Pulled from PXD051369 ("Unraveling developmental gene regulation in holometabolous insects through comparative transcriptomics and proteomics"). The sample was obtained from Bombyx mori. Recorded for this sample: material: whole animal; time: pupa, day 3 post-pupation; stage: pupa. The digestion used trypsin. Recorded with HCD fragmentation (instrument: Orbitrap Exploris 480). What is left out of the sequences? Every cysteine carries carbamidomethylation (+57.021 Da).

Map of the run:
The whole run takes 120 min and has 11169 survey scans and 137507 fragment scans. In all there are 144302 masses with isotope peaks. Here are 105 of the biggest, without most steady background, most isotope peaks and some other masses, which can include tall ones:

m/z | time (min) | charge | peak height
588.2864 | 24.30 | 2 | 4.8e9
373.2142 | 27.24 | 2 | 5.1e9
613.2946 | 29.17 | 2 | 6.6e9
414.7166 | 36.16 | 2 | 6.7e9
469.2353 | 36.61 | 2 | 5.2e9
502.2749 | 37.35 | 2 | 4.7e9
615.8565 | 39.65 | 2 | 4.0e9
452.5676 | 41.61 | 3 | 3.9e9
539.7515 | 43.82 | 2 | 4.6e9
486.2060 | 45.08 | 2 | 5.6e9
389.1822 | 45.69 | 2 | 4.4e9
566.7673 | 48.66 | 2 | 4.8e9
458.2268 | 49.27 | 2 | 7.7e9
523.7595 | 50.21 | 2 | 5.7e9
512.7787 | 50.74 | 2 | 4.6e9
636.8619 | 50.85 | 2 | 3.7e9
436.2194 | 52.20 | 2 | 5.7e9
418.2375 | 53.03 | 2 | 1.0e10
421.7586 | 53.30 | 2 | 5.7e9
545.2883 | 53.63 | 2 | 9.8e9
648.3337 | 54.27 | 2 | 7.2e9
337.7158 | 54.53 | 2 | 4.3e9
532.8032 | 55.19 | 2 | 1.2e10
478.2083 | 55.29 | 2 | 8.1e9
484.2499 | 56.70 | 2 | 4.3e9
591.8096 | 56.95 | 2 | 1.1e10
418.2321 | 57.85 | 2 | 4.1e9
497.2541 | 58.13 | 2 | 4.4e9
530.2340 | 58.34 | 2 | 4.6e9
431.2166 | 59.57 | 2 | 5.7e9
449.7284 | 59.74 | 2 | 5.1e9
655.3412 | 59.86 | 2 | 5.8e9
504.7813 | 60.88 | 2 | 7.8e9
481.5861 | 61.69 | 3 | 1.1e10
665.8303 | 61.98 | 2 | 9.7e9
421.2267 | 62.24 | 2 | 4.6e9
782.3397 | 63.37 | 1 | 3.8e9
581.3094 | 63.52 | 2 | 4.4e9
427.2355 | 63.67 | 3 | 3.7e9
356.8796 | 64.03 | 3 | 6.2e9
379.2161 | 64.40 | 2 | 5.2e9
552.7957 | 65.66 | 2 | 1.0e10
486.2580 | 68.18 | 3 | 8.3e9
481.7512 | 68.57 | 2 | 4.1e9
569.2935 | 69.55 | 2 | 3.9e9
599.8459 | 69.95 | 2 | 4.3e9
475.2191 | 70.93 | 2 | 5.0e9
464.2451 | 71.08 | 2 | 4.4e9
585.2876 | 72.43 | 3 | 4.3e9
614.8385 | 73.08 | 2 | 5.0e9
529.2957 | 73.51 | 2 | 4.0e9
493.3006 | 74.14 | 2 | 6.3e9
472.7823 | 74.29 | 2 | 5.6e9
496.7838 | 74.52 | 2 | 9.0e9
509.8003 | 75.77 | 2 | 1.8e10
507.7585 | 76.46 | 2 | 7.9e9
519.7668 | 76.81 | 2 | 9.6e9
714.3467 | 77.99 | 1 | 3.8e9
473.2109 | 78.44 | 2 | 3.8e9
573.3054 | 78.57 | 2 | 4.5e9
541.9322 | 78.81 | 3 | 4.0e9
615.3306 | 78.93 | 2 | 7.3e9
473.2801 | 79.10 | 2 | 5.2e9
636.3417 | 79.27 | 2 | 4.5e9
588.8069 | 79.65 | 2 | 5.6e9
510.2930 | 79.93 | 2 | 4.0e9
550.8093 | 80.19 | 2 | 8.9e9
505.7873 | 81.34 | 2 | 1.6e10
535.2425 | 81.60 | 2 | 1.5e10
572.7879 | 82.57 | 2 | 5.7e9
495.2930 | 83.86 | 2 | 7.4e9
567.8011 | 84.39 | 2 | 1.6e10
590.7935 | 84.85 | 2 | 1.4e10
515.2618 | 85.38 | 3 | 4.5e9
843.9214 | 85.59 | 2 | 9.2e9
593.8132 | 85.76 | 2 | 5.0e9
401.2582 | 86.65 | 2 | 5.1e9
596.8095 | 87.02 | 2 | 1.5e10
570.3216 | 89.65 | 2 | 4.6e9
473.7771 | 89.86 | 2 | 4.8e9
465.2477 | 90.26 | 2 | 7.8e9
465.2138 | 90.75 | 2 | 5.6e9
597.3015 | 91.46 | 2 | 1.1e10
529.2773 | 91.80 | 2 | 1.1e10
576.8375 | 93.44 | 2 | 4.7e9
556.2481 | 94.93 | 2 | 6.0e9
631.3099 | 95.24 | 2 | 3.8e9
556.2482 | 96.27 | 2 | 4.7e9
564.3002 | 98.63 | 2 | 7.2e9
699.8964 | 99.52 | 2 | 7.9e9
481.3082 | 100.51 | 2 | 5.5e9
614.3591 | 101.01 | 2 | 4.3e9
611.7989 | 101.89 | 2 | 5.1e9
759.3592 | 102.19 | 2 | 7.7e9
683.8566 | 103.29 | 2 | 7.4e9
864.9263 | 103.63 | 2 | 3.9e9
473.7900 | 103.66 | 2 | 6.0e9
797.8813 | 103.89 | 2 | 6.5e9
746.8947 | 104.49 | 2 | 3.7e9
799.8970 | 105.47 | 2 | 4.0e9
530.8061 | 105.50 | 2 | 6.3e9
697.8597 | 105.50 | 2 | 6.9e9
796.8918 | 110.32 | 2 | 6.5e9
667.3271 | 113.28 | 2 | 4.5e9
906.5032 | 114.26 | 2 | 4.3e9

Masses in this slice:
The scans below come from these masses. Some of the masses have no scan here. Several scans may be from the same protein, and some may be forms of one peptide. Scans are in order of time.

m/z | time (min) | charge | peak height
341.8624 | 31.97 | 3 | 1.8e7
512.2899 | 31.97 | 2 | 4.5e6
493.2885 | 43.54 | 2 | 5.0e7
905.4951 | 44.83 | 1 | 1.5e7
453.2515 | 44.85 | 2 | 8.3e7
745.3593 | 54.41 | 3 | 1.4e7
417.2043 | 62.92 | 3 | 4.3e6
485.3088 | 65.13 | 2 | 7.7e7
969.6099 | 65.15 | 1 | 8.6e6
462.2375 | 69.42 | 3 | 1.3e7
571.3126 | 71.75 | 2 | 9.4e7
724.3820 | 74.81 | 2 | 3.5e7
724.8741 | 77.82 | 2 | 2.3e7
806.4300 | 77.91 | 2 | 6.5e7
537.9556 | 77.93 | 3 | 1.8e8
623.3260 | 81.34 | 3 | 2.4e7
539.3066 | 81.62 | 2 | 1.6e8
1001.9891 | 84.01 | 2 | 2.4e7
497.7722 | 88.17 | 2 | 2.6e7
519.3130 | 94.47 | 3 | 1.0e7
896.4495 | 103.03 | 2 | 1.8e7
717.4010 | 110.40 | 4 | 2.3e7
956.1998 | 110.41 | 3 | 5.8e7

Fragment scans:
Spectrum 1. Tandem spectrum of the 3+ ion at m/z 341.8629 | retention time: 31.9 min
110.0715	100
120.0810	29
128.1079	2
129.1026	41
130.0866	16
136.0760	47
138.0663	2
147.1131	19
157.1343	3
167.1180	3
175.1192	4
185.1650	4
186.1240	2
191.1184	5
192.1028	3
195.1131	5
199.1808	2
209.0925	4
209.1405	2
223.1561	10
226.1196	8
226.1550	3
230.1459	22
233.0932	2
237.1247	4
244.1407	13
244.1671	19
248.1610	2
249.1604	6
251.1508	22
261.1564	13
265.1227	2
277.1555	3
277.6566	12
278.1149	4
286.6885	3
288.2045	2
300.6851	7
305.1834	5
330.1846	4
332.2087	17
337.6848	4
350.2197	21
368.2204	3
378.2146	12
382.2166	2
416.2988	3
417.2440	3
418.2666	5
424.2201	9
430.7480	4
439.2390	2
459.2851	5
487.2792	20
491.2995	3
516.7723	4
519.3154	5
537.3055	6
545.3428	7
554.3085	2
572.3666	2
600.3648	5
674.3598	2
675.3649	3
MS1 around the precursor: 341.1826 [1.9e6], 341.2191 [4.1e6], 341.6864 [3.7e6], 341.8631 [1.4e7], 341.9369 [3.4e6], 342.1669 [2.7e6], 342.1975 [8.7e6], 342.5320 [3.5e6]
Assignment: HLVHLYNK
How sure: secure, 99%
Source protein: Carboxylic ester hydrolase (A9LS22)
Assigned peaks: 110.0715 -> imm H; 136.0760 -> imm Y; 129.1026 -> y1-H2O; 251.1508 -> b2; 350.2197 -> b3; 487.2792 -> b4; 147.1131 -> y1; 332.2087 -> b3-H2O; 130.0866 -> y1-NH3; 244.1407 -> b4++; 261.1564 -> y2; 223.1561 -> a2; 424.2201 -> y3; 300.6851 -> b5++; 249.1604 -> int(LY-CO); 537.3055 -> y4; 600.3648 -> b5; 459.2851 -> a4; 278.1149 -> int(YN); 337.6848 -> y5++; 277.1555 -> int(LY); 674.3598 -> y5; 439.2390 -> b7++; 572.3666 -> a5; 382.2166 -> b6++

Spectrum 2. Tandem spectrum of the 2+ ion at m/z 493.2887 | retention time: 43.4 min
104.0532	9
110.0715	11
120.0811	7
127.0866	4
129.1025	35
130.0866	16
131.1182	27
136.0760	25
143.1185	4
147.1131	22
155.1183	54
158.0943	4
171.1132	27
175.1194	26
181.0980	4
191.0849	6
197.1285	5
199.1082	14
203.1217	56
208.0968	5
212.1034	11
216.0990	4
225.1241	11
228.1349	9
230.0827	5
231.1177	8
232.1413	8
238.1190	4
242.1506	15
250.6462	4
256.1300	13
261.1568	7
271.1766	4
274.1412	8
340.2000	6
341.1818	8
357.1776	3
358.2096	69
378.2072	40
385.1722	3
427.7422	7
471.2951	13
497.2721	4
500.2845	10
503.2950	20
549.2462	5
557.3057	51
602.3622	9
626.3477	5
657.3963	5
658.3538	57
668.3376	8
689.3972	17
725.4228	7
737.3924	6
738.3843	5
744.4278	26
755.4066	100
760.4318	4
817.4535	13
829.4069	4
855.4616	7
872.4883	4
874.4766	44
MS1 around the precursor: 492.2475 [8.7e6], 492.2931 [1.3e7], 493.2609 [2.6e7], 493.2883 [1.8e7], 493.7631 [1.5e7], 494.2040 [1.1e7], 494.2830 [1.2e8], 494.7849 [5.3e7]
Assignment: IQSSVLPNK
How sure: secure, 99%
Source protein: Ubiquinol-cytochrome c reductase core protein II (100127121, Q2F640)
Assigned peaks: 358.2096 -> y3; 129.1025 -> y1-H2O; 744.4278 -> y7; 147.1131 -> y1; 130.0866 -> y1-NH3; 242.1506 -> b2; 471.2951 -> y4; 256.1300 -> int(SSV-H2O); 225.1241 -> b2-NH3; 341.1818 -> y3-NH3; 274.1412 -> int(SSV); 855.4616 -> y8-NH3; 261.1568 -> y2; 725.4228 -> b7; 427.7422 -> y8-H2O++; 340.2000 -> y3-H2O; 657.3963 -> y6; 872.4883 -> y8; 497.2721 -> b5-H2O
Apparently also in the isolation window: IGGASVGGTIR/2 at m/z 494.28, with 171.1132 -> b2; 175.1194 -> y1; 228.1349 -> b3; 503.2950 -> y5; 602.3622 -> y6; 689.3972 -> y7; 760.4318 -> y8; 817.4535 -> y9; 874.4766 -> y10

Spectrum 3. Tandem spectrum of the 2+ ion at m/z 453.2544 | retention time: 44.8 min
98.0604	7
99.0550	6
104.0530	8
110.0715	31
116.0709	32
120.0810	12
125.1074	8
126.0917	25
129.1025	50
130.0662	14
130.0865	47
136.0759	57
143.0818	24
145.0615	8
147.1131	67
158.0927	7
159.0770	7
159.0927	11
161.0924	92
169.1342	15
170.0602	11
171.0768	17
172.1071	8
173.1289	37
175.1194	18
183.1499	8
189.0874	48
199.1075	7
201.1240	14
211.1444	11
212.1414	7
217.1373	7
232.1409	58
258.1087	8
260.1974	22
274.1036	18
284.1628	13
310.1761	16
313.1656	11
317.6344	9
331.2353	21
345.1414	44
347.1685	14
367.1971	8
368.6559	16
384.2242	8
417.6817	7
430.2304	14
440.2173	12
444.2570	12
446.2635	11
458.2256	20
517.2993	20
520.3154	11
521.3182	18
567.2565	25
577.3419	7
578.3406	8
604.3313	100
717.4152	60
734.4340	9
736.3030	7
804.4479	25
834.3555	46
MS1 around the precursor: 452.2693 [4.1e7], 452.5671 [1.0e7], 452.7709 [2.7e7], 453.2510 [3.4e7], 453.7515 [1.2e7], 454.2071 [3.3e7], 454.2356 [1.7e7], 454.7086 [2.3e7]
Assignment: TSLSADAIK
How sure: probable, 90%
Source protein: Ubiquinol-cytochrome c reductase core protein II (100127121, Q2F640)
Assigned peaks: 604.3313 -> y6; 161.0924 -> a2; 147.1131 -> y1; 717.4152 -> y7; 129.1025 -> y1-H2O; 189.0874 -> b2; 130.0865 -> y1-NH3; 345.1414 -> int(SADA); 804.4479 -> y8; 260.1974 -> y2; 331.2353 -> y3; 517.2993 -> y5; 274.1036 -> int(SAD); 171.0768 -> b2-H2O; 284.1628 -> b3-H2O; 446.2635 -> y4; 258.1087 -> int(ADA)

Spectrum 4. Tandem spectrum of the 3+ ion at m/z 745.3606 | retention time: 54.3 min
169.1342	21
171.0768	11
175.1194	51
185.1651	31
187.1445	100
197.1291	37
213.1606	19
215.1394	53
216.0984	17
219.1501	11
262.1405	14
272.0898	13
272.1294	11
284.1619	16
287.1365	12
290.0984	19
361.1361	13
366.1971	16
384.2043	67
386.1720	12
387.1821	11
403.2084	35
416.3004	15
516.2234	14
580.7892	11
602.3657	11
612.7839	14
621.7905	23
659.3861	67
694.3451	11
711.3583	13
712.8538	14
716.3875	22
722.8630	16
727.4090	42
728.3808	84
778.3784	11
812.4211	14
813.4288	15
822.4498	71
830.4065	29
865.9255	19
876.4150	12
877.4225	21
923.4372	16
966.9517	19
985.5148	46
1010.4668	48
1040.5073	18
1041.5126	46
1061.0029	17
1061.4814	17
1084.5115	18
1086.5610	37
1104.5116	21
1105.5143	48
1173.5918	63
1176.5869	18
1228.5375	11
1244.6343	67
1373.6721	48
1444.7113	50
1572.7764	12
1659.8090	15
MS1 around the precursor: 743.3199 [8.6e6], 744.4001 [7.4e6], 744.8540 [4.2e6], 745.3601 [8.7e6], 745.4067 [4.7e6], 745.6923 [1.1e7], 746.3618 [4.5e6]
Assignment: LTSSDASQAEASTYYGGELRK
How sure: secure, 99%
Source protein: Ubiquinol-cytochrome c reductase core protein II (100127121, Q2F640)
Assigned peaks: 187.1445 -> a2; 822.4498 -> y7; 1244.6343 -> y11; 659.3861 -> y6; 1173.5918 -> y10; 215.1394 -> b2; 1444.7113 -> y13; 1373.6721 -> y12; 1010.4668 -> y19++; 985.5148 -> y8; 197.1291 -> b2-H2O; 1086.5610 -> y9; 830.4065 -> y15++; 290.0984 -> int(SSD); 966.9517 -> y18++; 865.9255 -> y16++; 216.0984 -> int(SQ); 1061.0029 -> y20++; 1061.4814 -> b11; 923.4372 -> y17++; 722.8630 -> y13++; 284.1619 -> b3-H2O; 1659.8090 -> y15; 416.3004 -> y3; 272.0898 -> int(SSD-H2O); 361.1361 -> int(SSDA); 287.1365 -> int(ASQ); 1572.7764 -> y14; 778.3784 -> y14-NH3++; 602.3657 -> y5

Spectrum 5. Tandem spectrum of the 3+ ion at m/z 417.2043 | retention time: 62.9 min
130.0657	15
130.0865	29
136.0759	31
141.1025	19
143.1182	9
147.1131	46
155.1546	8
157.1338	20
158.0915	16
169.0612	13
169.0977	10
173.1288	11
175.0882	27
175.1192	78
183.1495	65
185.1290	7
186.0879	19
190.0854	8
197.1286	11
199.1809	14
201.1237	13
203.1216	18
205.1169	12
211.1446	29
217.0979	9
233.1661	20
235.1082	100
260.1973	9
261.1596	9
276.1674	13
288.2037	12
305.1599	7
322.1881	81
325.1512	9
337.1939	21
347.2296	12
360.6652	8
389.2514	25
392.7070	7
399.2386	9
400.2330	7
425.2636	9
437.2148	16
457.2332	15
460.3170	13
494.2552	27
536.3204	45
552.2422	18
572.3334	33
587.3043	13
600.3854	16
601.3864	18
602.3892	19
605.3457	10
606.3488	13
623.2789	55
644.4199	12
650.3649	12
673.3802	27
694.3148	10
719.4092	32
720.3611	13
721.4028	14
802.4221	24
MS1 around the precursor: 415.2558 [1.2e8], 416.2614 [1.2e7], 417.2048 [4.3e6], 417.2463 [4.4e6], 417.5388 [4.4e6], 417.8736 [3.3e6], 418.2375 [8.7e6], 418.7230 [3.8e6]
Assignment: DFGQEHFLTR
How sure: secure, 99%
Source protein: Carboxylic ester hydrolase (A9LS22)
Assigned peaks: 235.1082 -> a2; 175.1192 -> y1; 536.3204 -> y4; 494.2552 -> y8++; 673.3802 -> y5; 389.2514 -> y3; 802.4221 -> y6; 337.1939 -> y5++; 158.0915 -> y1-NH3; 457.2332 -> y7-NH3++; 276.1674 -> y2; 392.7070 -> y6-H2O++

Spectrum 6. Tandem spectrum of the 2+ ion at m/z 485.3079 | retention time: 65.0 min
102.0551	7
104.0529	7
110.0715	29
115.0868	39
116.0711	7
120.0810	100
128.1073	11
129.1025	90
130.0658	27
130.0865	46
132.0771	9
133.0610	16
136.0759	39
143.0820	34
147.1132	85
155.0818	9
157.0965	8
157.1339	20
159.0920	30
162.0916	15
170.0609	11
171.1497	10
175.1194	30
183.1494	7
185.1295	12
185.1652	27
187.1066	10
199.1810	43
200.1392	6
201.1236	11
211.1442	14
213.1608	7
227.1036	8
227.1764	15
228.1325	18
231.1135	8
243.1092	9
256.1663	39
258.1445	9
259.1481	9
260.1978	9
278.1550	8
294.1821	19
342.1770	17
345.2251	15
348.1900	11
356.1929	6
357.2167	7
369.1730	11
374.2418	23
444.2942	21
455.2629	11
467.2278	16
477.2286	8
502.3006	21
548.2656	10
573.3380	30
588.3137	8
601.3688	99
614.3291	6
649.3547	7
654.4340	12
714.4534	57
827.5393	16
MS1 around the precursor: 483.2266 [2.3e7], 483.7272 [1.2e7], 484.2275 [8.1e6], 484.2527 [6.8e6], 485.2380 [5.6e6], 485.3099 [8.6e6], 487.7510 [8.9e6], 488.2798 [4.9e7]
Assignment: AALIVQNLK
How sure: secure, 99%
Source protein: Ubiquinol-cytochrome c reductase core protein II (100127121, Q2F640)
Assigned peaks: 601.3688 -> y5; 129.1025 -> y1-H2O; 147.1132 -> y1; 714.4534 -> y6; 130.0865 -> y1-NH3; 256.1663 -> b3; 115.0868 -> a2; 143.0820 -> b2; 374.2418 -> y3; 502.3006 -> y4; 342.1770 -> int(VQN); 827.5393 -> y7; 455.2629 -> int(IVQN); 260.1978 -> y2; 357.2167 -> y3-NH3; 356.1929 -> int(QNL)

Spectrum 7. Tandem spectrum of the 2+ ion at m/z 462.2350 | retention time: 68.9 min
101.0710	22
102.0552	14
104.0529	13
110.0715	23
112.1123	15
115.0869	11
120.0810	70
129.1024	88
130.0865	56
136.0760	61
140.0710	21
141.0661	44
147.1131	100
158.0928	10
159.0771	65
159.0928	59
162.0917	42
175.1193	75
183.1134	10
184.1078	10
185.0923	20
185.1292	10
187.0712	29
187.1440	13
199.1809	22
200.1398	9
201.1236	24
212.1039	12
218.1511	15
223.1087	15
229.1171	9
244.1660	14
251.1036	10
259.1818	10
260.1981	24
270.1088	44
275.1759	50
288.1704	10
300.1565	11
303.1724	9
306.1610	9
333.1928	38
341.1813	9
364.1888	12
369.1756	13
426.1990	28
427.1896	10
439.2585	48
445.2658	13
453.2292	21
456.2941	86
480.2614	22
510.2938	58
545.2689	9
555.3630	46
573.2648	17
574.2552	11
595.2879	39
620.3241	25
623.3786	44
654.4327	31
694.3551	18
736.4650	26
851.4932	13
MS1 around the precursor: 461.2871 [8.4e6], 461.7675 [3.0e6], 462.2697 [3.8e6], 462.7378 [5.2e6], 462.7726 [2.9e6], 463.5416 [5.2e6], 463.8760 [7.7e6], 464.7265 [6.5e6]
Assignment: QTVDFWK
How sure: probable, 95%
Source protein: Carboxylic ester hydrolase (A9LS22)
Assigned peaks: 147.1131 -> y1; 129.1024 -> y1-H2O; 120.0810 -> imm F; 159.0928 -> imm W; 130.0865 -> y1-NH3; 595.2879 -> y4; 333.1928 -> y2; 426.1990 -> b4-H2O; 480.2614 -> y3; 101.0710 -> a1; 453.2292 -> precursor-H2O++; 694.3551 -> y5; 573.2648 -> b5-H2O; 212.1039 -> b2-H2O; 574.2552 -> b5-NH3

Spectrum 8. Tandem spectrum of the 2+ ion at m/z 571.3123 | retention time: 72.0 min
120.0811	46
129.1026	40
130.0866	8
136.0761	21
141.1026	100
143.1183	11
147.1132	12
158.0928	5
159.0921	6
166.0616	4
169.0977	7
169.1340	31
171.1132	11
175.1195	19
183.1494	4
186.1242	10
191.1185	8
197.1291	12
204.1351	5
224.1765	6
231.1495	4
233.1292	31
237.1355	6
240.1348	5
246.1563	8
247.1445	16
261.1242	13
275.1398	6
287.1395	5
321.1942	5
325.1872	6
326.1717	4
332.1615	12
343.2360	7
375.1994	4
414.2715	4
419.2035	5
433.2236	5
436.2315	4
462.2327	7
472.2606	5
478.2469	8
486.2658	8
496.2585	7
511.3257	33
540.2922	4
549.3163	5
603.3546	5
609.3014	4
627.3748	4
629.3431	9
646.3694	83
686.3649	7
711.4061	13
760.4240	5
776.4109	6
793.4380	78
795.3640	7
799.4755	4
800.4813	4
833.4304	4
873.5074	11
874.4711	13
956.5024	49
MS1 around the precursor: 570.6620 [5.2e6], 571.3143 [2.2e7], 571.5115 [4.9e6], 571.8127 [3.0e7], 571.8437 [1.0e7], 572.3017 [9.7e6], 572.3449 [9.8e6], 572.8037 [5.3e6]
Assignment: GIPYAEPPLGK
How sure: probable, 90%
Source protein: Carboxylic ester hydrolase (A9LS22)
Assigned peaks: 129.1026 -> y1-H2O; 511.3257 -> y5; 136.0761 -> imm Y; 874.4711 -> y8; 711.4061 -> y7; 147.1132 -> y1; 171.1132 -> b2; 143.1183 -> a2; 186.1242 -> y2-H2O; 130.0866 -> y1-NH3; 486.2658 -> y9++; 204.1351 -> y2; 414.2715 -> y4

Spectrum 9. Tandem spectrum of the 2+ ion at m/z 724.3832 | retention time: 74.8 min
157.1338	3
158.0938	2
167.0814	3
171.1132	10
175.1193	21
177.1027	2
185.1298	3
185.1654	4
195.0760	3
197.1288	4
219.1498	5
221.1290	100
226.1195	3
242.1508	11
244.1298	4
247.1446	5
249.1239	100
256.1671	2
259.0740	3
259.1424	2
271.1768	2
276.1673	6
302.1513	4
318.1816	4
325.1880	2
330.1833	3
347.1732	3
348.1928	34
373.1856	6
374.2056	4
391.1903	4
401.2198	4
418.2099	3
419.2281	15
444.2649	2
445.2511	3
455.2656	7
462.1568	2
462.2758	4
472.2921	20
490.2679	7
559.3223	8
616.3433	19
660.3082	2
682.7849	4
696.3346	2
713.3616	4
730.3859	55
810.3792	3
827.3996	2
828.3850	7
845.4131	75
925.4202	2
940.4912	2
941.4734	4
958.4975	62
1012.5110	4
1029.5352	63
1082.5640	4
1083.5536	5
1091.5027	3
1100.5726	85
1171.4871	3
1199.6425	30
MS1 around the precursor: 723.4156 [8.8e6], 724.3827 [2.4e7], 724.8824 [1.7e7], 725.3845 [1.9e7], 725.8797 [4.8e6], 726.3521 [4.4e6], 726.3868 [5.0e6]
Assignment: TFVAALDNGSPVTR
How sure: secure, 99%
Source protein: Ubiquinol-cytochrome c reductase core protein II (100127121, Q2F640)
Assigned peaks: 221.1290 -> a2; 249.1239 -> b2; 1100.5726 -> y11; 845.4131 -> y8; 1029.5352 -> y10; 958.4975 -> y9; 730.3859 -> y7; 348.1928 -> b3; 1199.6425 -> y12; 175.1193 -> y1; 472.2921 -> y4; 616.3433 -> y6; 419.2281 -> b4; 242.1508 -> int(VAA); 171.1132 -> int(VA); 559.3223 -> y5; 455.2656 -> y4-NH3; 490.2679 -> b5; 828.3850 -> y8-NH3; 276.1673 -> y2; 247.1446 -> int(FV); 219.1498 -> int(FV-CO); 1083.5536 -> y11-NH3; 1012.5110 -> y10-NH3; 401.2198 -> b4-H2O; 941.4734 -> y9-NH3; 462.2758 -> a5; 713.3616 -> y7-NH3; 197.1288 -> int(PV); 1082.5640 -> y11-H2O; 318.1816 -> int(FVA); 330.1833 -> b3-H2O; 157.1338 -> int(AL-CO); 185.1298 -> int(AL); 940.4912 -> y9-H2O; 827.3996 -> y8-H2O; 158.0938 -> y1-NH3; 256.1671 -> int(AAL); 259.1424 -> y2-NH3

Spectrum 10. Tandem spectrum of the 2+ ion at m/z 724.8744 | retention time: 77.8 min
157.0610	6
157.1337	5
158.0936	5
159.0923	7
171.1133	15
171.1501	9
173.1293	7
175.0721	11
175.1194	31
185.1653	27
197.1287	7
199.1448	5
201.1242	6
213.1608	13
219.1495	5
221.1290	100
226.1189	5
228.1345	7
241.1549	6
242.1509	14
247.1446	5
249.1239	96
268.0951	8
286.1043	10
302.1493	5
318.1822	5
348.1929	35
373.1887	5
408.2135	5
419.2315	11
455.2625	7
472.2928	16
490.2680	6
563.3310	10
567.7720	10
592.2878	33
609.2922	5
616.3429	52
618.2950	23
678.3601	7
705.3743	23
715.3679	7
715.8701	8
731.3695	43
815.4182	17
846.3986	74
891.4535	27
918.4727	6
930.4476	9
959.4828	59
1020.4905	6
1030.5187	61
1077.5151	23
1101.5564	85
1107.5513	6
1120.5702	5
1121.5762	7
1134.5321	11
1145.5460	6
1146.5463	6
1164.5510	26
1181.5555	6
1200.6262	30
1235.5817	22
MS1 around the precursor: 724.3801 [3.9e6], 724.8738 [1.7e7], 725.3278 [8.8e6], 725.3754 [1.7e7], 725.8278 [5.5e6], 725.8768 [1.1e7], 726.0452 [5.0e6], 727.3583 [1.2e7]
Relative to scan 9, this peptide measures about 0.98 Da heavier. Shared peaks include that scan's b2, b3, b4, b5, y1, y4 and y6. Shifted by that mass: scan 9's y7 to 731.3695, y8 to 846.3986, y9 to 959.4828, y10 to 1030.5187, y11 to 1101.5564.
Assignment: TFVAALDN[Deamidated]GSPVTR
How sure: secure, 99%
Source protein: Ubiquinol-cytochrome c reductase core protein II (100127121, Q2F640)
Assigned peaks: 221.1290 -> a2; 249.1239 -> b2; 1101.5564 -> y11; 846.3986 -> y8; 1030.5187 -> y10; 959.4828 -> y9; 616.3429 -> y6; 731.3695 -> y7; 348.1929 -> b3; 175.1194 -> y1; 1200.6262 -> y12; 472.2928 -> y4; 171.1133 -> int(VA); 242.1509 -> int(VAA); 419.2315 -> b4; 715.8701 -> precursor-H2O++; 173.1293 -> int(VT-CO); 455.2625 -> y4-NH3; 197.1287 -> int(PV); 490.2680 -> b5; 201.1242 -> int(VT); 247.1446 -> int(FV); 219.1495 -> int(FV-CO); 318.1822 -> int(FVA); 158.0936 -> y1-NH3

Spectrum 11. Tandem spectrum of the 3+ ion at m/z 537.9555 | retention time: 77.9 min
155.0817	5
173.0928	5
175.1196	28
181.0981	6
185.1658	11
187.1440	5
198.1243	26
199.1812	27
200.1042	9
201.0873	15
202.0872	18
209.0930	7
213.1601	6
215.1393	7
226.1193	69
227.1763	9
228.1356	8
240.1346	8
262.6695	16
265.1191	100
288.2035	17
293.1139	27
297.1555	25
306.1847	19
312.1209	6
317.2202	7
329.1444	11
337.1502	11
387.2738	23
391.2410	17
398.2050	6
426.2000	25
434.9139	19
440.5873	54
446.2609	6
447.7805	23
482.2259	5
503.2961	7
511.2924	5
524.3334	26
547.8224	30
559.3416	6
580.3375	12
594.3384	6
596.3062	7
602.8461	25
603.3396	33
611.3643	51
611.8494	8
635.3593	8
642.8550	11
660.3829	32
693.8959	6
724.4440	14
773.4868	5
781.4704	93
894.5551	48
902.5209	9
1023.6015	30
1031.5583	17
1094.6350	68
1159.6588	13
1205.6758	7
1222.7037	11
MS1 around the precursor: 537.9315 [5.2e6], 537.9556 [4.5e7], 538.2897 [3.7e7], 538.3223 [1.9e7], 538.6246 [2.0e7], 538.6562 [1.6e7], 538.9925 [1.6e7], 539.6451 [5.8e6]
Assignment: YEPQAELGLSHVLR
How sure: secure, 99%
Source protein: Ubiquinol-cytochrome c reductase core protein II (100127121, Q2F640)
Assigned peaks: 265.1191 -> a2; 781.4704 -> y7; 226.1193 -> int(PQ); 1094.6350 -> y10; 440.5873 -> y12+++; 611.3643 -> y5; 894.5551 -> y8; 603.3396 -> y11-NH3++; 660.3829 -> y12++; 547.8224 -> y10++; 1023.6015 -> y9; 175.1196 -> y1; 293.1139 -> b2; 524.3334 -> y4; 198.1243 -> int(PQ-CO); 602.8461 -> y11-H2O++; 297.1555 -> int(PQA); 426.2000 -> int(EPQA); 447.7805 -> y8++; 387.2738 -> y3; 306.1847 -> y5++; 391.2410 -> y7++; 288.2035 -> y2; 262.6695 -> y4++; 201.0873 -> int(AE); 724.4440 -> y6; 329.1444 -> int(QAE); 1222.7037 -> y11; 185.1658 -> int(VL-CO); 200.1042 -> int(QA); 611.8494 -> y11++; 596.3062 -> int(PQAELG); 503.2961 -> y9-H2O++; 1205.6758 -> y11-NH3; 594.3384 -> y5-NH3; 213.1601 -> int(VL); 173.0928 -> int(AE-CO)
Apparently also in the isolation window: ILVQKEELTLEGIK/3 at m/z 538.32, with 227.1763 -> b2; 317.2202 -> y3; 446.2609 -> y4; 902.5209 -> y8; 1031.5583 -> y9; 1159.6588 -> y10

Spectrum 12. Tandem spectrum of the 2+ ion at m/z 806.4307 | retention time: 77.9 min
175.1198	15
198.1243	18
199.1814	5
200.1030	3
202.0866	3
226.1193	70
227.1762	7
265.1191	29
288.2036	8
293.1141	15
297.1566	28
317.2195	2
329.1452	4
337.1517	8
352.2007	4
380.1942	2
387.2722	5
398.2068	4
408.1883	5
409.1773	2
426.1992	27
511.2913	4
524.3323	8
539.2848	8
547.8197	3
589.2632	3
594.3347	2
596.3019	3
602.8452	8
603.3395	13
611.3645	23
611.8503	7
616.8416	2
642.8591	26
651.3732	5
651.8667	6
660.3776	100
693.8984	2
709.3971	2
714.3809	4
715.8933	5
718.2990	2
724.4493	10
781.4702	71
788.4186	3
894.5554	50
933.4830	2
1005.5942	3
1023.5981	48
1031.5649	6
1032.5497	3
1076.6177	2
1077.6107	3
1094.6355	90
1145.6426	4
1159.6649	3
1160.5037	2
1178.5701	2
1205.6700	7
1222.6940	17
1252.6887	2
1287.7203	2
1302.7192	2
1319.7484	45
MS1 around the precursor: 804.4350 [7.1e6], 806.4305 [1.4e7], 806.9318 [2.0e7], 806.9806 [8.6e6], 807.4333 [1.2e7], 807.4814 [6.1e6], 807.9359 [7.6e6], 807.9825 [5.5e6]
The same neutral mass as scan 11, at another charge and at about the same time. The peaks in common include that scan's y7, y8, y9, y10, y10++, y11, y11++ and y12++.
Assignment: YEPQAELGLSHVLR
How sure: secure, 99%
Source protein: Ubiquinol-cytochrome c reductase core protein II (100127121, Q2F640)
Assigned peaks: 660.3776 -> y12++; 1094.6355 -> y10; 781.4702 -> y7; 226.1193 -> int(PQ); 894.5554 -> y8; 1023.5981 -> y9; 1319.7484 -> y12; 265.1191 -> a2; 297.1566 -> int(PQA); 426.1992 -> int(EPQA); 611.3645 -> y5; 198.1243 -> int(PQ-CO); 1222.6940 -> y11; 293.1141 -> b2; 175.1198 -> y1; 603.3395 -> y11-NH3++; 724.4493 -> y6; 288.2036 -> y2; 602.8452 -> y11-H2O++; 539.2848 -> int(PQAEL); 524.3323 -> y4; 611.8503 -> y11++; 1205.6700 -> y11-NH3; 651.8667 -> y12-NH3++; 387.2722 -> y3; 651.3732 -> y12-H2O++; 715.8933 -> y13-H2O++; 329.1452 -> int(QAE); 589.2632 -> b5; 547.8197 -> y10++; 1005.5942 -> y9-H2O; 596.3019 -> int(PQAELG); 200.1030 -> int(QA); 1077.6107 -> y10-NH3; 1076.6177 -> y10-H2O; 594.3347 -> y5-NH3; 1302.7192 -> y12-NH3

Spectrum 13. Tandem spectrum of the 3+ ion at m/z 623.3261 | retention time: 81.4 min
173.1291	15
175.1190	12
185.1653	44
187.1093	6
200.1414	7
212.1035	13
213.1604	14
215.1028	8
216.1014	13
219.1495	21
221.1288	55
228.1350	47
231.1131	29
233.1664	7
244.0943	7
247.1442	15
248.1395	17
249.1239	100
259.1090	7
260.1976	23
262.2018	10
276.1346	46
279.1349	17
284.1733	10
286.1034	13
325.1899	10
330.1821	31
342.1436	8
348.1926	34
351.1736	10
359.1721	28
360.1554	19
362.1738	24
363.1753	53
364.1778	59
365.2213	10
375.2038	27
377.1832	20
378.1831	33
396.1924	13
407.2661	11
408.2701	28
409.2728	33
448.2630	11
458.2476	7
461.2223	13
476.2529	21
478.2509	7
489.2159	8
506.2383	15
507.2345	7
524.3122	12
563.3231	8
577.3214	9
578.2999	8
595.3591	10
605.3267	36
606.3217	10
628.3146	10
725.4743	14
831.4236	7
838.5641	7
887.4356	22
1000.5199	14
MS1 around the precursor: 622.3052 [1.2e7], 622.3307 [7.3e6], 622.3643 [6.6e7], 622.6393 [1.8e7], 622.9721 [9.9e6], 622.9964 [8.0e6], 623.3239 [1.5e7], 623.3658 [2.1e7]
Assignment: LVNTDPNIITMEELHK at M+1
How sure: outside chance, 35%
Source protein: Carboxylic ester hydrolase (A9LS22), if the peptide is right
Assigned peaks: 185.1653 -> a2; 605.3267 -> y10-H2O++; 887.4356 -> y7; 1000.5199 -> y8; 213.1604 -> b2; 284.1733 -> y2

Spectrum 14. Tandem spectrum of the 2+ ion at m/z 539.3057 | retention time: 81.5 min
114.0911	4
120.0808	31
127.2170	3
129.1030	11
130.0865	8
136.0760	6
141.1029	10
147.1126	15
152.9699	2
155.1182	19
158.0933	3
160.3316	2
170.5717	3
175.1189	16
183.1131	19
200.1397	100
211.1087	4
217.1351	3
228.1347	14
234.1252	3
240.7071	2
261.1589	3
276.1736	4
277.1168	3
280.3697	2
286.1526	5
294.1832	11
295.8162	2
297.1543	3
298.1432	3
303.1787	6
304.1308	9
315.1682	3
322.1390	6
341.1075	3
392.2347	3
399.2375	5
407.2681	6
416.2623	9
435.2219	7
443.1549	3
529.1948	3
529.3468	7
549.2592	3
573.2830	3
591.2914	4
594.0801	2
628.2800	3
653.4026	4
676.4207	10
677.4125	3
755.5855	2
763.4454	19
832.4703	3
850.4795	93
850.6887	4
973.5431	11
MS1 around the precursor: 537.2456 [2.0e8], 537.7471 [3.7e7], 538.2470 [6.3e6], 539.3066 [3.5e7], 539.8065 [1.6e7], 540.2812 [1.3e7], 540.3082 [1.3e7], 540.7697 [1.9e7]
Assignment: NISSFLIQR
How sure: secure, 99%
Source protein: Ubiquinol-cytochrome c reductase core protein II (100127121, Q2F640)
Assigned peaks: 200.1397 -> a2; 850.4795 -> y7; 120.0808 -> imm F; 763.4454 -> y6; 175.1189 -> y1; 228.1347 -> b2; 676.4207 -> y5; 416.2623 -> y3; 304.1308 -> int(SSF-H2O); 529.3468 -> y4; 435.2219 -> int(ISSF); 322.1390 -> int(SSF); 303.1787 -> y2; 399.2375 -> y3-NH3; 286.1526 -> y2-NH3; 211.1087 -> b2-NH3; 261.1589 -> int(FL); 832.4703 -> y7-H2O; 158.0933 -> y1-NH3; 298.1432 -> b3-NH3; 297.1543 -> b3-H2O; 315.1682 -> b3

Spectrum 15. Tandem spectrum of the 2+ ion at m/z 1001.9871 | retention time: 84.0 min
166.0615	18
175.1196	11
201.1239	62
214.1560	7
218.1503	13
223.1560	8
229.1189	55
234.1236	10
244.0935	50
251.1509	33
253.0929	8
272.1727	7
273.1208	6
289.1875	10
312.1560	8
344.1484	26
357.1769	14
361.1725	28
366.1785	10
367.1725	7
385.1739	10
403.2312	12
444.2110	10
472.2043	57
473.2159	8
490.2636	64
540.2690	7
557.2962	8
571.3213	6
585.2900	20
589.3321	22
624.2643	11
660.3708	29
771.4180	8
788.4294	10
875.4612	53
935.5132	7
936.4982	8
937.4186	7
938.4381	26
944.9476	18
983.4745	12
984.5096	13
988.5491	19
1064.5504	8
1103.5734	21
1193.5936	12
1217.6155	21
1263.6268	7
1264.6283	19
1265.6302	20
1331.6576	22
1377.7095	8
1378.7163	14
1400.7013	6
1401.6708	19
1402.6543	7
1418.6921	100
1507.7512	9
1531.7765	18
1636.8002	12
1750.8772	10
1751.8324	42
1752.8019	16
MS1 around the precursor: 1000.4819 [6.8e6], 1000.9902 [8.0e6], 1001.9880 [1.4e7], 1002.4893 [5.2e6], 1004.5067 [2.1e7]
Assignment: DIDQISNNDISQAVSNAAK
How sure: secure, 99%
Source protein: Ubiquinol-cytochrome c reductase core protein II (100127121, Q2F640)
Assigned peaks: 1418.6921 -> y14; 490.2636 -> y5; 201.1239 -> a2; 472.2043 -> b4; 229.1189 -> b2; 875.4612 -> y9; 244.0935 -> int(DQ); 660.3708 -> y7; 344.1484 -> b3; 1331.6576 -> y13; 589.3321 -> y6; 1217.6155 -> y12; 1103.5734 -> y11; 585.2900 -> b5; 988.5491 -> y10; 1401.6708 -> y14-NH3; 1531.7765 -> y15; 357.1769 -> int(IDQ); 218.1503 -> y2; 403.2312 -> y4; 444.2110 -> a4; 788.4294 -> y8; 289.1875 -> y3; 557.2962 -> a5; 571.3213 -> y6-H2O; 273.1208 -> int(SNA)

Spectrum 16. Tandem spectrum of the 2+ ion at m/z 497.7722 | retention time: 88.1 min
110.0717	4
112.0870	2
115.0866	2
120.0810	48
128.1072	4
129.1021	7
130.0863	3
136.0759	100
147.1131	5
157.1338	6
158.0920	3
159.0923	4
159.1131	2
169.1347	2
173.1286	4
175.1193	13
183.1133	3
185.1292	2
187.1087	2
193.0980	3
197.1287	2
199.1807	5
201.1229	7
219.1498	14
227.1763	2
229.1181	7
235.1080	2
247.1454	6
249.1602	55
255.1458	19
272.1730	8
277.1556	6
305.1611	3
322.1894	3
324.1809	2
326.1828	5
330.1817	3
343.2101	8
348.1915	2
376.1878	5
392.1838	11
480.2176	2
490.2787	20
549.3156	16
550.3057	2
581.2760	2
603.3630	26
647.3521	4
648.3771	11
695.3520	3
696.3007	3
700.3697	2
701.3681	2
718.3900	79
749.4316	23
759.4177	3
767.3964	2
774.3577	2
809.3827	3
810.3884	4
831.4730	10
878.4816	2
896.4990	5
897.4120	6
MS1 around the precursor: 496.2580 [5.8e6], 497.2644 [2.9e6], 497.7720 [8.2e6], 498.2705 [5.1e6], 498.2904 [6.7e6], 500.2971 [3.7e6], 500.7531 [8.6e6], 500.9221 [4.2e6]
Assignment: YIDLFAPR
How sure: secure, 99%
Source protein: Carboxylic ester hydrolase (A9LS22)
Assigned peaks: 136.0759 -> imm Y; 718.3900 -> y6; 249.1602 -> a2; 120.0810 -> imm F; 603.3630 -> y5; 490.2787 -> y4; 255.1458 -> y2-NH3; 175.1193 -> y1; 392.1838 -> b3; 831.4730 -> y7; 343.2101 -> y3; 272.1730 -> y2; 201.1229 -> int(ID-CO); 229.1181 -> int(ID); 277.1556 -> b2; 326.1828 -> y3-NH3; 376.1878 -> int(DLF); 158.0920 -> y1-NH3; 701.3681 -> y6-NH3; 112.0870 -> imm R-NH3

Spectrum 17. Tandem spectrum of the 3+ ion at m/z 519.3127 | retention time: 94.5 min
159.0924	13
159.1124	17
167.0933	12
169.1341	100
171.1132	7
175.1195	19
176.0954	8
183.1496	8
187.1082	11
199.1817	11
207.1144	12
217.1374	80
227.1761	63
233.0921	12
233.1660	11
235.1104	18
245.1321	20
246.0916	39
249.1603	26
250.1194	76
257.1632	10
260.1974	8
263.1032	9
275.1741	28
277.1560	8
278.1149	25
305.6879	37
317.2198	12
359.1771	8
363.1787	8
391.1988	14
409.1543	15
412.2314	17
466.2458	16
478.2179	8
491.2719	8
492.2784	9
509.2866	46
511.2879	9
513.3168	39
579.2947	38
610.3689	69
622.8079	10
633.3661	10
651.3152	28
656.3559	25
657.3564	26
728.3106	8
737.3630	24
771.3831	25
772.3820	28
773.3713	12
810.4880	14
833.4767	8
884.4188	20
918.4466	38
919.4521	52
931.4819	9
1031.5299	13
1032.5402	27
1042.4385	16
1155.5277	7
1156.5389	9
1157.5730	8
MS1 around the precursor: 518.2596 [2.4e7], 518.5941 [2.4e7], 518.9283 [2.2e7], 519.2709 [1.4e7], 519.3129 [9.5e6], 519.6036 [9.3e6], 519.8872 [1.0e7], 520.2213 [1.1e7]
Assignment: LKYDIISLPPQIR
How sure: probable, 90%
Source protein: Ubiquinol-cytochrome c reductase core protein II (100127121, Q2F640)
Assigned peaks: 610.3689 -> y5; 513.3168 -> y4; 305.6879 -> y5++; 175.1195 -> y1; 810.4880 -> y7; 633.3661 -> b5; 257.1632 -> y4++; 833.4767 -> b7
Apparently also in the isolation window: IMNYLFDFPHGAK/3 at m/z 518.26, with 245.1321 -> b2; 275.1741 -> y3; 359.1771 -> b3; 412.2314 -> y4; 509.2866 -> y5; 656.3559 -> y6; 771.3831 -> y7; 918.4466 -> y8; 1031.5299 -> y9

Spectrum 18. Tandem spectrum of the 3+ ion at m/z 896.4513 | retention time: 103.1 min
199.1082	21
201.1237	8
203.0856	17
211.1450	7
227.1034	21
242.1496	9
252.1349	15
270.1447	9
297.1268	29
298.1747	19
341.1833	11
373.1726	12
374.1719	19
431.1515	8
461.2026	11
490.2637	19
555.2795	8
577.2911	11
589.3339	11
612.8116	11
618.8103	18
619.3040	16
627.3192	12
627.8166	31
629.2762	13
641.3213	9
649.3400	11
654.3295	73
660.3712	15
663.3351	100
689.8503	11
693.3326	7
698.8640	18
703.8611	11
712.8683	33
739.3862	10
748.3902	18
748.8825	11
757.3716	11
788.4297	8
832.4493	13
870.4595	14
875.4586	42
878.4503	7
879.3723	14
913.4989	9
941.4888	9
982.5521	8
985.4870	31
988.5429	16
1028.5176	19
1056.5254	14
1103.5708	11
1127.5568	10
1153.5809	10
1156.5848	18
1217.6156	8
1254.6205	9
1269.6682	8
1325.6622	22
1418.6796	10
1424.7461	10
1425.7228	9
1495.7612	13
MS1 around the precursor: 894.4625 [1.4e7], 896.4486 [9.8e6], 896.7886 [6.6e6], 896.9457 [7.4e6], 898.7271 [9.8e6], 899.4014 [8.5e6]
Compared with scan 15, the neutral mass is about 684.37 Da heavier. Shared peaks include that scan's y6, y7, y8, y9, y10, y11, y12 and y14. Shifted by that mass: that scan's b2 to 913.4989 (b9 here), b3 to 1028.5176 (b10 here), b4 to 1156.5848 (b11 here), b5 to 1269.6682 (b12 here).
Assignment: SAVDIAKDIDQISNNDISQAVSNAAK
How sure: secure, 99%
Source protein: Ubiquinol-cytochrome c reductase core protein II (100127121, Q2F640)
Assigned peaks: 875.4586 -> y9; 1028.5176 -> b10; 490.2637 -> y5; 1156.5848 -> b11; 988.5429 -> y10; 660.3712 -> y7; 373.1726 -> b4; 1103.5708 -> y11; 589.3339 -> y6; 1418.6796 -> y14; 913.4989 -> b9; 431.1515 -> int(SNND); 1217.6156 -> y12; 1269.6682 -> b12; 201.1237 -> y2-NH3; 788.4297 -> y8

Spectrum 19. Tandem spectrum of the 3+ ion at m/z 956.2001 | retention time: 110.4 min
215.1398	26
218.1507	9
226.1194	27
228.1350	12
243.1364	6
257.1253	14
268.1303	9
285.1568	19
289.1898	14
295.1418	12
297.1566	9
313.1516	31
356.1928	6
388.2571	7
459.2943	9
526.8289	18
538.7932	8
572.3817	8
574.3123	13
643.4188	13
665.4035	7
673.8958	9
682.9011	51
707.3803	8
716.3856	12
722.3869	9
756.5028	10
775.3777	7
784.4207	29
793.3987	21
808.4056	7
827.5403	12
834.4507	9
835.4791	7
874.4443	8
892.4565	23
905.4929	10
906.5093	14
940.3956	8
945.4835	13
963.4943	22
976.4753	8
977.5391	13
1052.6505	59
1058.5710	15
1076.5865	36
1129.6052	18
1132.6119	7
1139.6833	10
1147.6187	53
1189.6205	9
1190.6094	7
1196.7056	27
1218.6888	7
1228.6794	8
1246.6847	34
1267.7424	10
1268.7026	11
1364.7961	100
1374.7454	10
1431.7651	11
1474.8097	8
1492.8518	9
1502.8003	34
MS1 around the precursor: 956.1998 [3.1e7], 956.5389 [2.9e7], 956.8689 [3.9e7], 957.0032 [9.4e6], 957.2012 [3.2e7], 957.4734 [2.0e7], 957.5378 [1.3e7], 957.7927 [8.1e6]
Assignment: EIGGDLAHVALAVQGAPAGSPQALALAVAAK
How sure: secure, 99%
Source protein: Ubiquinol-cytochrome c reductase core protein II (100127121, Q2F640)
Assigned peaks: 1364.7961 -> y15; 1052.6505 -> y11; 1147.6187 -> b12; 682.9011 -> y15++; 1076.5865 -> b11; 1246.6847 -> b13; 1502.8003 -> b16; 313.1516 -> int(SPQ); 1196.7056 -> y13; 226.1194 -> int(PQ); 215.1398 -> a2; 892.4565 -> b9; 963.4943 -> b10; 285.1568 -> int(VQG); 1129.6052 -> b12-H2O; 526.8289 -> y11++; 1058.5710 -> b11-H2O; 257.1253 -> int(QGA); 289.1898 -> y3; 945.4835 -> b10-H2O; 574.3123 -> b12++; 643.4188 -> y7; 228.1350 -> int(VQ); 716.3856 -> b15++; 295.1418 -> int(SPQ-H2O); 827.5403 -> y9; 1431.7651 -> b15; 1139.6833 -> y12; 1374.7454 -> b14; 1267.7424 -> y14; 756.5028 -> y8; 218.1507 -> y2; 297.1566 -> int(PQA); 1492.8518 -> y17; 459.2943 -> y5; 673.8958 -> y15-H2O++; 572.3817 -> y6; 874.4443 -> b9-H2O; 1228.6794 -> b13-H2O; 1474.8097 -> a16; 538.7932 -> b11++; 707.3803 -> b15-H2O++; 775.3777 -> b8-H2O; 1218.6888 -> a13; 388.2571 -> y4; 243.1364 -> b2; 356.1928 -> int(AVQG)

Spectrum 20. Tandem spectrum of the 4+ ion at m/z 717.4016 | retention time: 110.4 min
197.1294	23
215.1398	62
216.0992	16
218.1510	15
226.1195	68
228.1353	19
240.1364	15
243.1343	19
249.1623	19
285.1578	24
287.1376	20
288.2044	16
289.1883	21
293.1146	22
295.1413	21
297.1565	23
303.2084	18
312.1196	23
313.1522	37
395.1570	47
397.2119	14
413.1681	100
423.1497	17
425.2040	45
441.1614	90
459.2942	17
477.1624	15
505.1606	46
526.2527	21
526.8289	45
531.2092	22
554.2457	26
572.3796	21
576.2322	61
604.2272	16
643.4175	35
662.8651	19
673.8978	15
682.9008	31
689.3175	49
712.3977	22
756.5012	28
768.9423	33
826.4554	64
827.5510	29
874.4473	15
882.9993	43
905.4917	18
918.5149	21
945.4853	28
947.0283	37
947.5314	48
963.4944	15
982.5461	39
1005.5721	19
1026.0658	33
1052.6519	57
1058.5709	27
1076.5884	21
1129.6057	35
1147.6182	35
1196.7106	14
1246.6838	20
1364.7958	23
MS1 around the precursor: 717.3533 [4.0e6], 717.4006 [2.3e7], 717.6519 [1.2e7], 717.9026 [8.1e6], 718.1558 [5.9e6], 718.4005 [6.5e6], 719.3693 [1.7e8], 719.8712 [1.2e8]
The same neutral mass as scan 19, in a different charge state and at about the same time. The peaks in common include that scan's y6, y7, y8, y11, y11++, y13, y15 and y15++.
Assignment: EIGGDLAHVALAVQGAPAGSPQALALAVAAK
How sure: secure, 99%
Source protein: Ubiquinol-cytochrome c reductase core protein II (100127121, Q2F640)
Assigned peaks: 226.1195 -> int(GAP); 215.1398 -> a2; 1052.6519 -> y11; 526.8289 -> y11++; 313.1522 -> int(SPQ); 643.4175 -> y7; 1129.6057 -> b12-H2O; 1147.6182 -> b12; 682.9008 -> y15++; 945.4853 -> b10-H2O; 756.5012 -> y8; 1058.5709 -> b11-H2O; 285.1578 -> int(VQG); 1364.7958 -> y15; 297.1565 -> int(PQA); 1076.5884 -> b11; 289.1883 -> y3; 572.3796 -> y6; 295.1413 -> int(SPQ-H2O); 1246.6838 -> b13; 228.1353 -> int(IGG); 243.1343 -> b2; 459.2942 -> y5; 216.0992 -> int(AGS); 240.1364 -> int(APA); 874.4473 -> b9-H2O; 963.4944 -> b10; 218.1510 -> y2; 673.8978 -> y15-H2O++; 1196.7106 -> y13

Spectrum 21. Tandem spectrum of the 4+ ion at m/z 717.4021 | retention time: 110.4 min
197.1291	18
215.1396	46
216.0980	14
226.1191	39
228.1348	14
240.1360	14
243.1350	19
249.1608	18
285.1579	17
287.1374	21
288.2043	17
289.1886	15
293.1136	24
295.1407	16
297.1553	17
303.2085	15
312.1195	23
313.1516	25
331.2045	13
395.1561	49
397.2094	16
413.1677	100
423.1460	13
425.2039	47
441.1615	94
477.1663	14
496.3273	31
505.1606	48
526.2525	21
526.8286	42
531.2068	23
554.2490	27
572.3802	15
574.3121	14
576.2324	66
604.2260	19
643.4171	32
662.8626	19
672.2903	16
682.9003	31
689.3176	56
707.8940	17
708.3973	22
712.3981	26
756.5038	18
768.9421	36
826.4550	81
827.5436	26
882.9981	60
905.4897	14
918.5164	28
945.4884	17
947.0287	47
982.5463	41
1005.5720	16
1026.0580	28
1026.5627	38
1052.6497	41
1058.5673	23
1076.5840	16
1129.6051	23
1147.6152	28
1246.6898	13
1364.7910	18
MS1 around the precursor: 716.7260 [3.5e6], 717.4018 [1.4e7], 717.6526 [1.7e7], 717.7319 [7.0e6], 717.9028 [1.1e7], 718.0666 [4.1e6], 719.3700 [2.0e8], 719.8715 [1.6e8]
The same neutral mass as scan 19, at another charge and at about the same time. Shared peaks include scan 19's y6, y7, y8, y9, y11, y11++, y15 and y15++.
Assignment: EIGGDLAHVALAVQGAPAGSPQALALAVAAK
How sure: probable, 90%
Source protein: Ubiquinol-cytochrome c reductase core protein II (100127121, Q2F640)
Assigned peaks: 215.1396 -> a2; 526.8286 -> y11++; 1052.6497 -> y11; 226.1191 -> int(GAP); 643.4171 -> y7; 682.9003 -> y15++; 1147.6152 -> b12; 827.5436 -> y9; 313.1516 -> int(SPQ); 1129.6051 -> b12-H2O; 1058.5673 -> b11-H2O; 243.1350 -> b2; 756.5038 -> y8; 1364.7910 -> y15; 285.1579 -> int(VQG); 945.4884 -> b10-H2O; 297.1553 -> int(PQA); 295.1407 -> int(SPQ-H2O); 1076.5840 -> b11; 289.1886 -> y3; 572.3802 -> y6; 240.1360 -> int(APA); 228.1348 -> int(IGG); 216.0980 -> int(AGS); 574.3121 -> b12++; 1246.6898 -> b13

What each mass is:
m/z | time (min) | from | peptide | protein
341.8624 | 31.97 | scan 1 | HLVHLYNK | Carboxylic ester hydrolase (A9LS22)
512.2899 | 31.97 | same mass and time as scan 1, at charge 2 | HLVHLYNK | Carboxylic ester hydrolase (A9LS22)
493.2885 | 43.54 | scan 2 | IQSSVLPNK | Ubiquinol-cytochrome c reductase core protein II (Q2F640)
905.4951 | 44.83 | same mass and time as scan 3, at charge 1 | TSLSADAIK | Ubiquinol-cytochrome c reductase core protein II (Q2F640)
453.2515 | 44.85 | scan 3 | TSLSADAIK | Ubiquinol-cytochrome c reductase core protein II (Q2F640)
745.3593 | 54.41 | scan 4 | LTSSDASQAEASTYYGGELRK | Ubiquinol-cytochrome c reductase core protein II (Q2F640)
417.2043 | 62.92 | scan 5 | DFGQEHFLTR | Carboxylic ester hydrolase (A9LS22)
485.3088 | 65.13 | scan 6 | AALIVQNLK | Ubiquinol-cytochrome c reductase core protein II (Q2F640)
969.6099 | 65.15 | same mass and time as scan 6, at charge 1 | AALIVQNLK | Ubiquinol-cytochrome c reductase core protein II (Q2F640)
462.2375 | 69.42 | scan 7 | QTVDFWK | Carboxylic ester hydrolase (A9LS22)
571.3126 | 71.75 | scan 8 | GIPYAEPPLGK | Carboxylic ester hydrolase (A9LS22)
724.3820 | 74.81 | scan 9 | TFVAALDNGSPVTR | Ubiquinol-cytochrome c reductase core protein II (Q2F640)
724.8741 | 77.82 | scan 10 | TFVAALDN[Deamidated]GSPVTR | Ubiquinol-cytochrome c reductase core protein II (Q2F640)
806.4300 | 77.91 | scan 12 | YEPQAELGLSHVLR | Ubiquinol-cytochrome c reductase core protein II (Q2F640)
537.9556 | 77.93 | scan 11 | YEPQAELGLSHVLR | Ubiquinol-cytochrome c reductase core protein II (Q2F640)
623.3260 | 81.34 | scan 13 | LVNTDPNIITMEELHK at M+1 (only a guess) | Carboxylic ester hydrolase (A9LS22), if the peptide is right
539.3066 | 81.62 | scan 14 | NISSFLIQR | Ubiquinol-cytochrome c reductase core protein II (Q2F640)
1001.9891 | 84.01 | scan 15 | DIDQISNNDISQAVSNAAK | Ubiquinol-cytochrome c reductase core protein II (Q2F640)
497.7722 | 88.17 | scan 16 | YIDLFAPR | Carboxylic ester hydrolase (A9LS22)
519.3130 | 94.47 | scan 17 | LKYDIISLPPQIR | Ubiquinol-cytochrome c reductase core protein II (Q2F640)
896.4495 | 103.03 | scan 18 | SAVDIAKDIDQISNNDISQAVSNAAK | Ubiquinol-cytochrome c reductase core protein II (Q2F640)
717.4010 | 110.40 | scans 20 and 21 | EIGGDLAHVALAVQGAPAGSPQALALAVAAK | Ubiquinol-cytochrome c reductase core protein II (Q2F640)
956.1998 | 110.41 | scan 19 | EIGGDLAHVALAVQGAPAGSPQALALAVAAK | Ubiquinol-cytochrome c reductase core protein II (Q2F640)

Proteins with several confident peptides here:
- Scans 1, 5, 7, 8 and 16: 5 peptides of Carboxylic ester hydrolase (A9LS22). These scans cover residues 30-40, 289-298, 333-348 and 519-525 of its 535 residues. Scan 13 may belong here too.
- Scans 2, 3, 4, 6, 9, 10, 11, 12, 14, 15, 17, 18, 19, 20 and 21: 11 peptides of Ubiquinol-cytochrome c reductase core protein II (100127121, Q2F640). These scans cover residues 32-54, 65-78, 87-95, 152-164, 222-282, 348-356 and 392-417 of its 437 residues.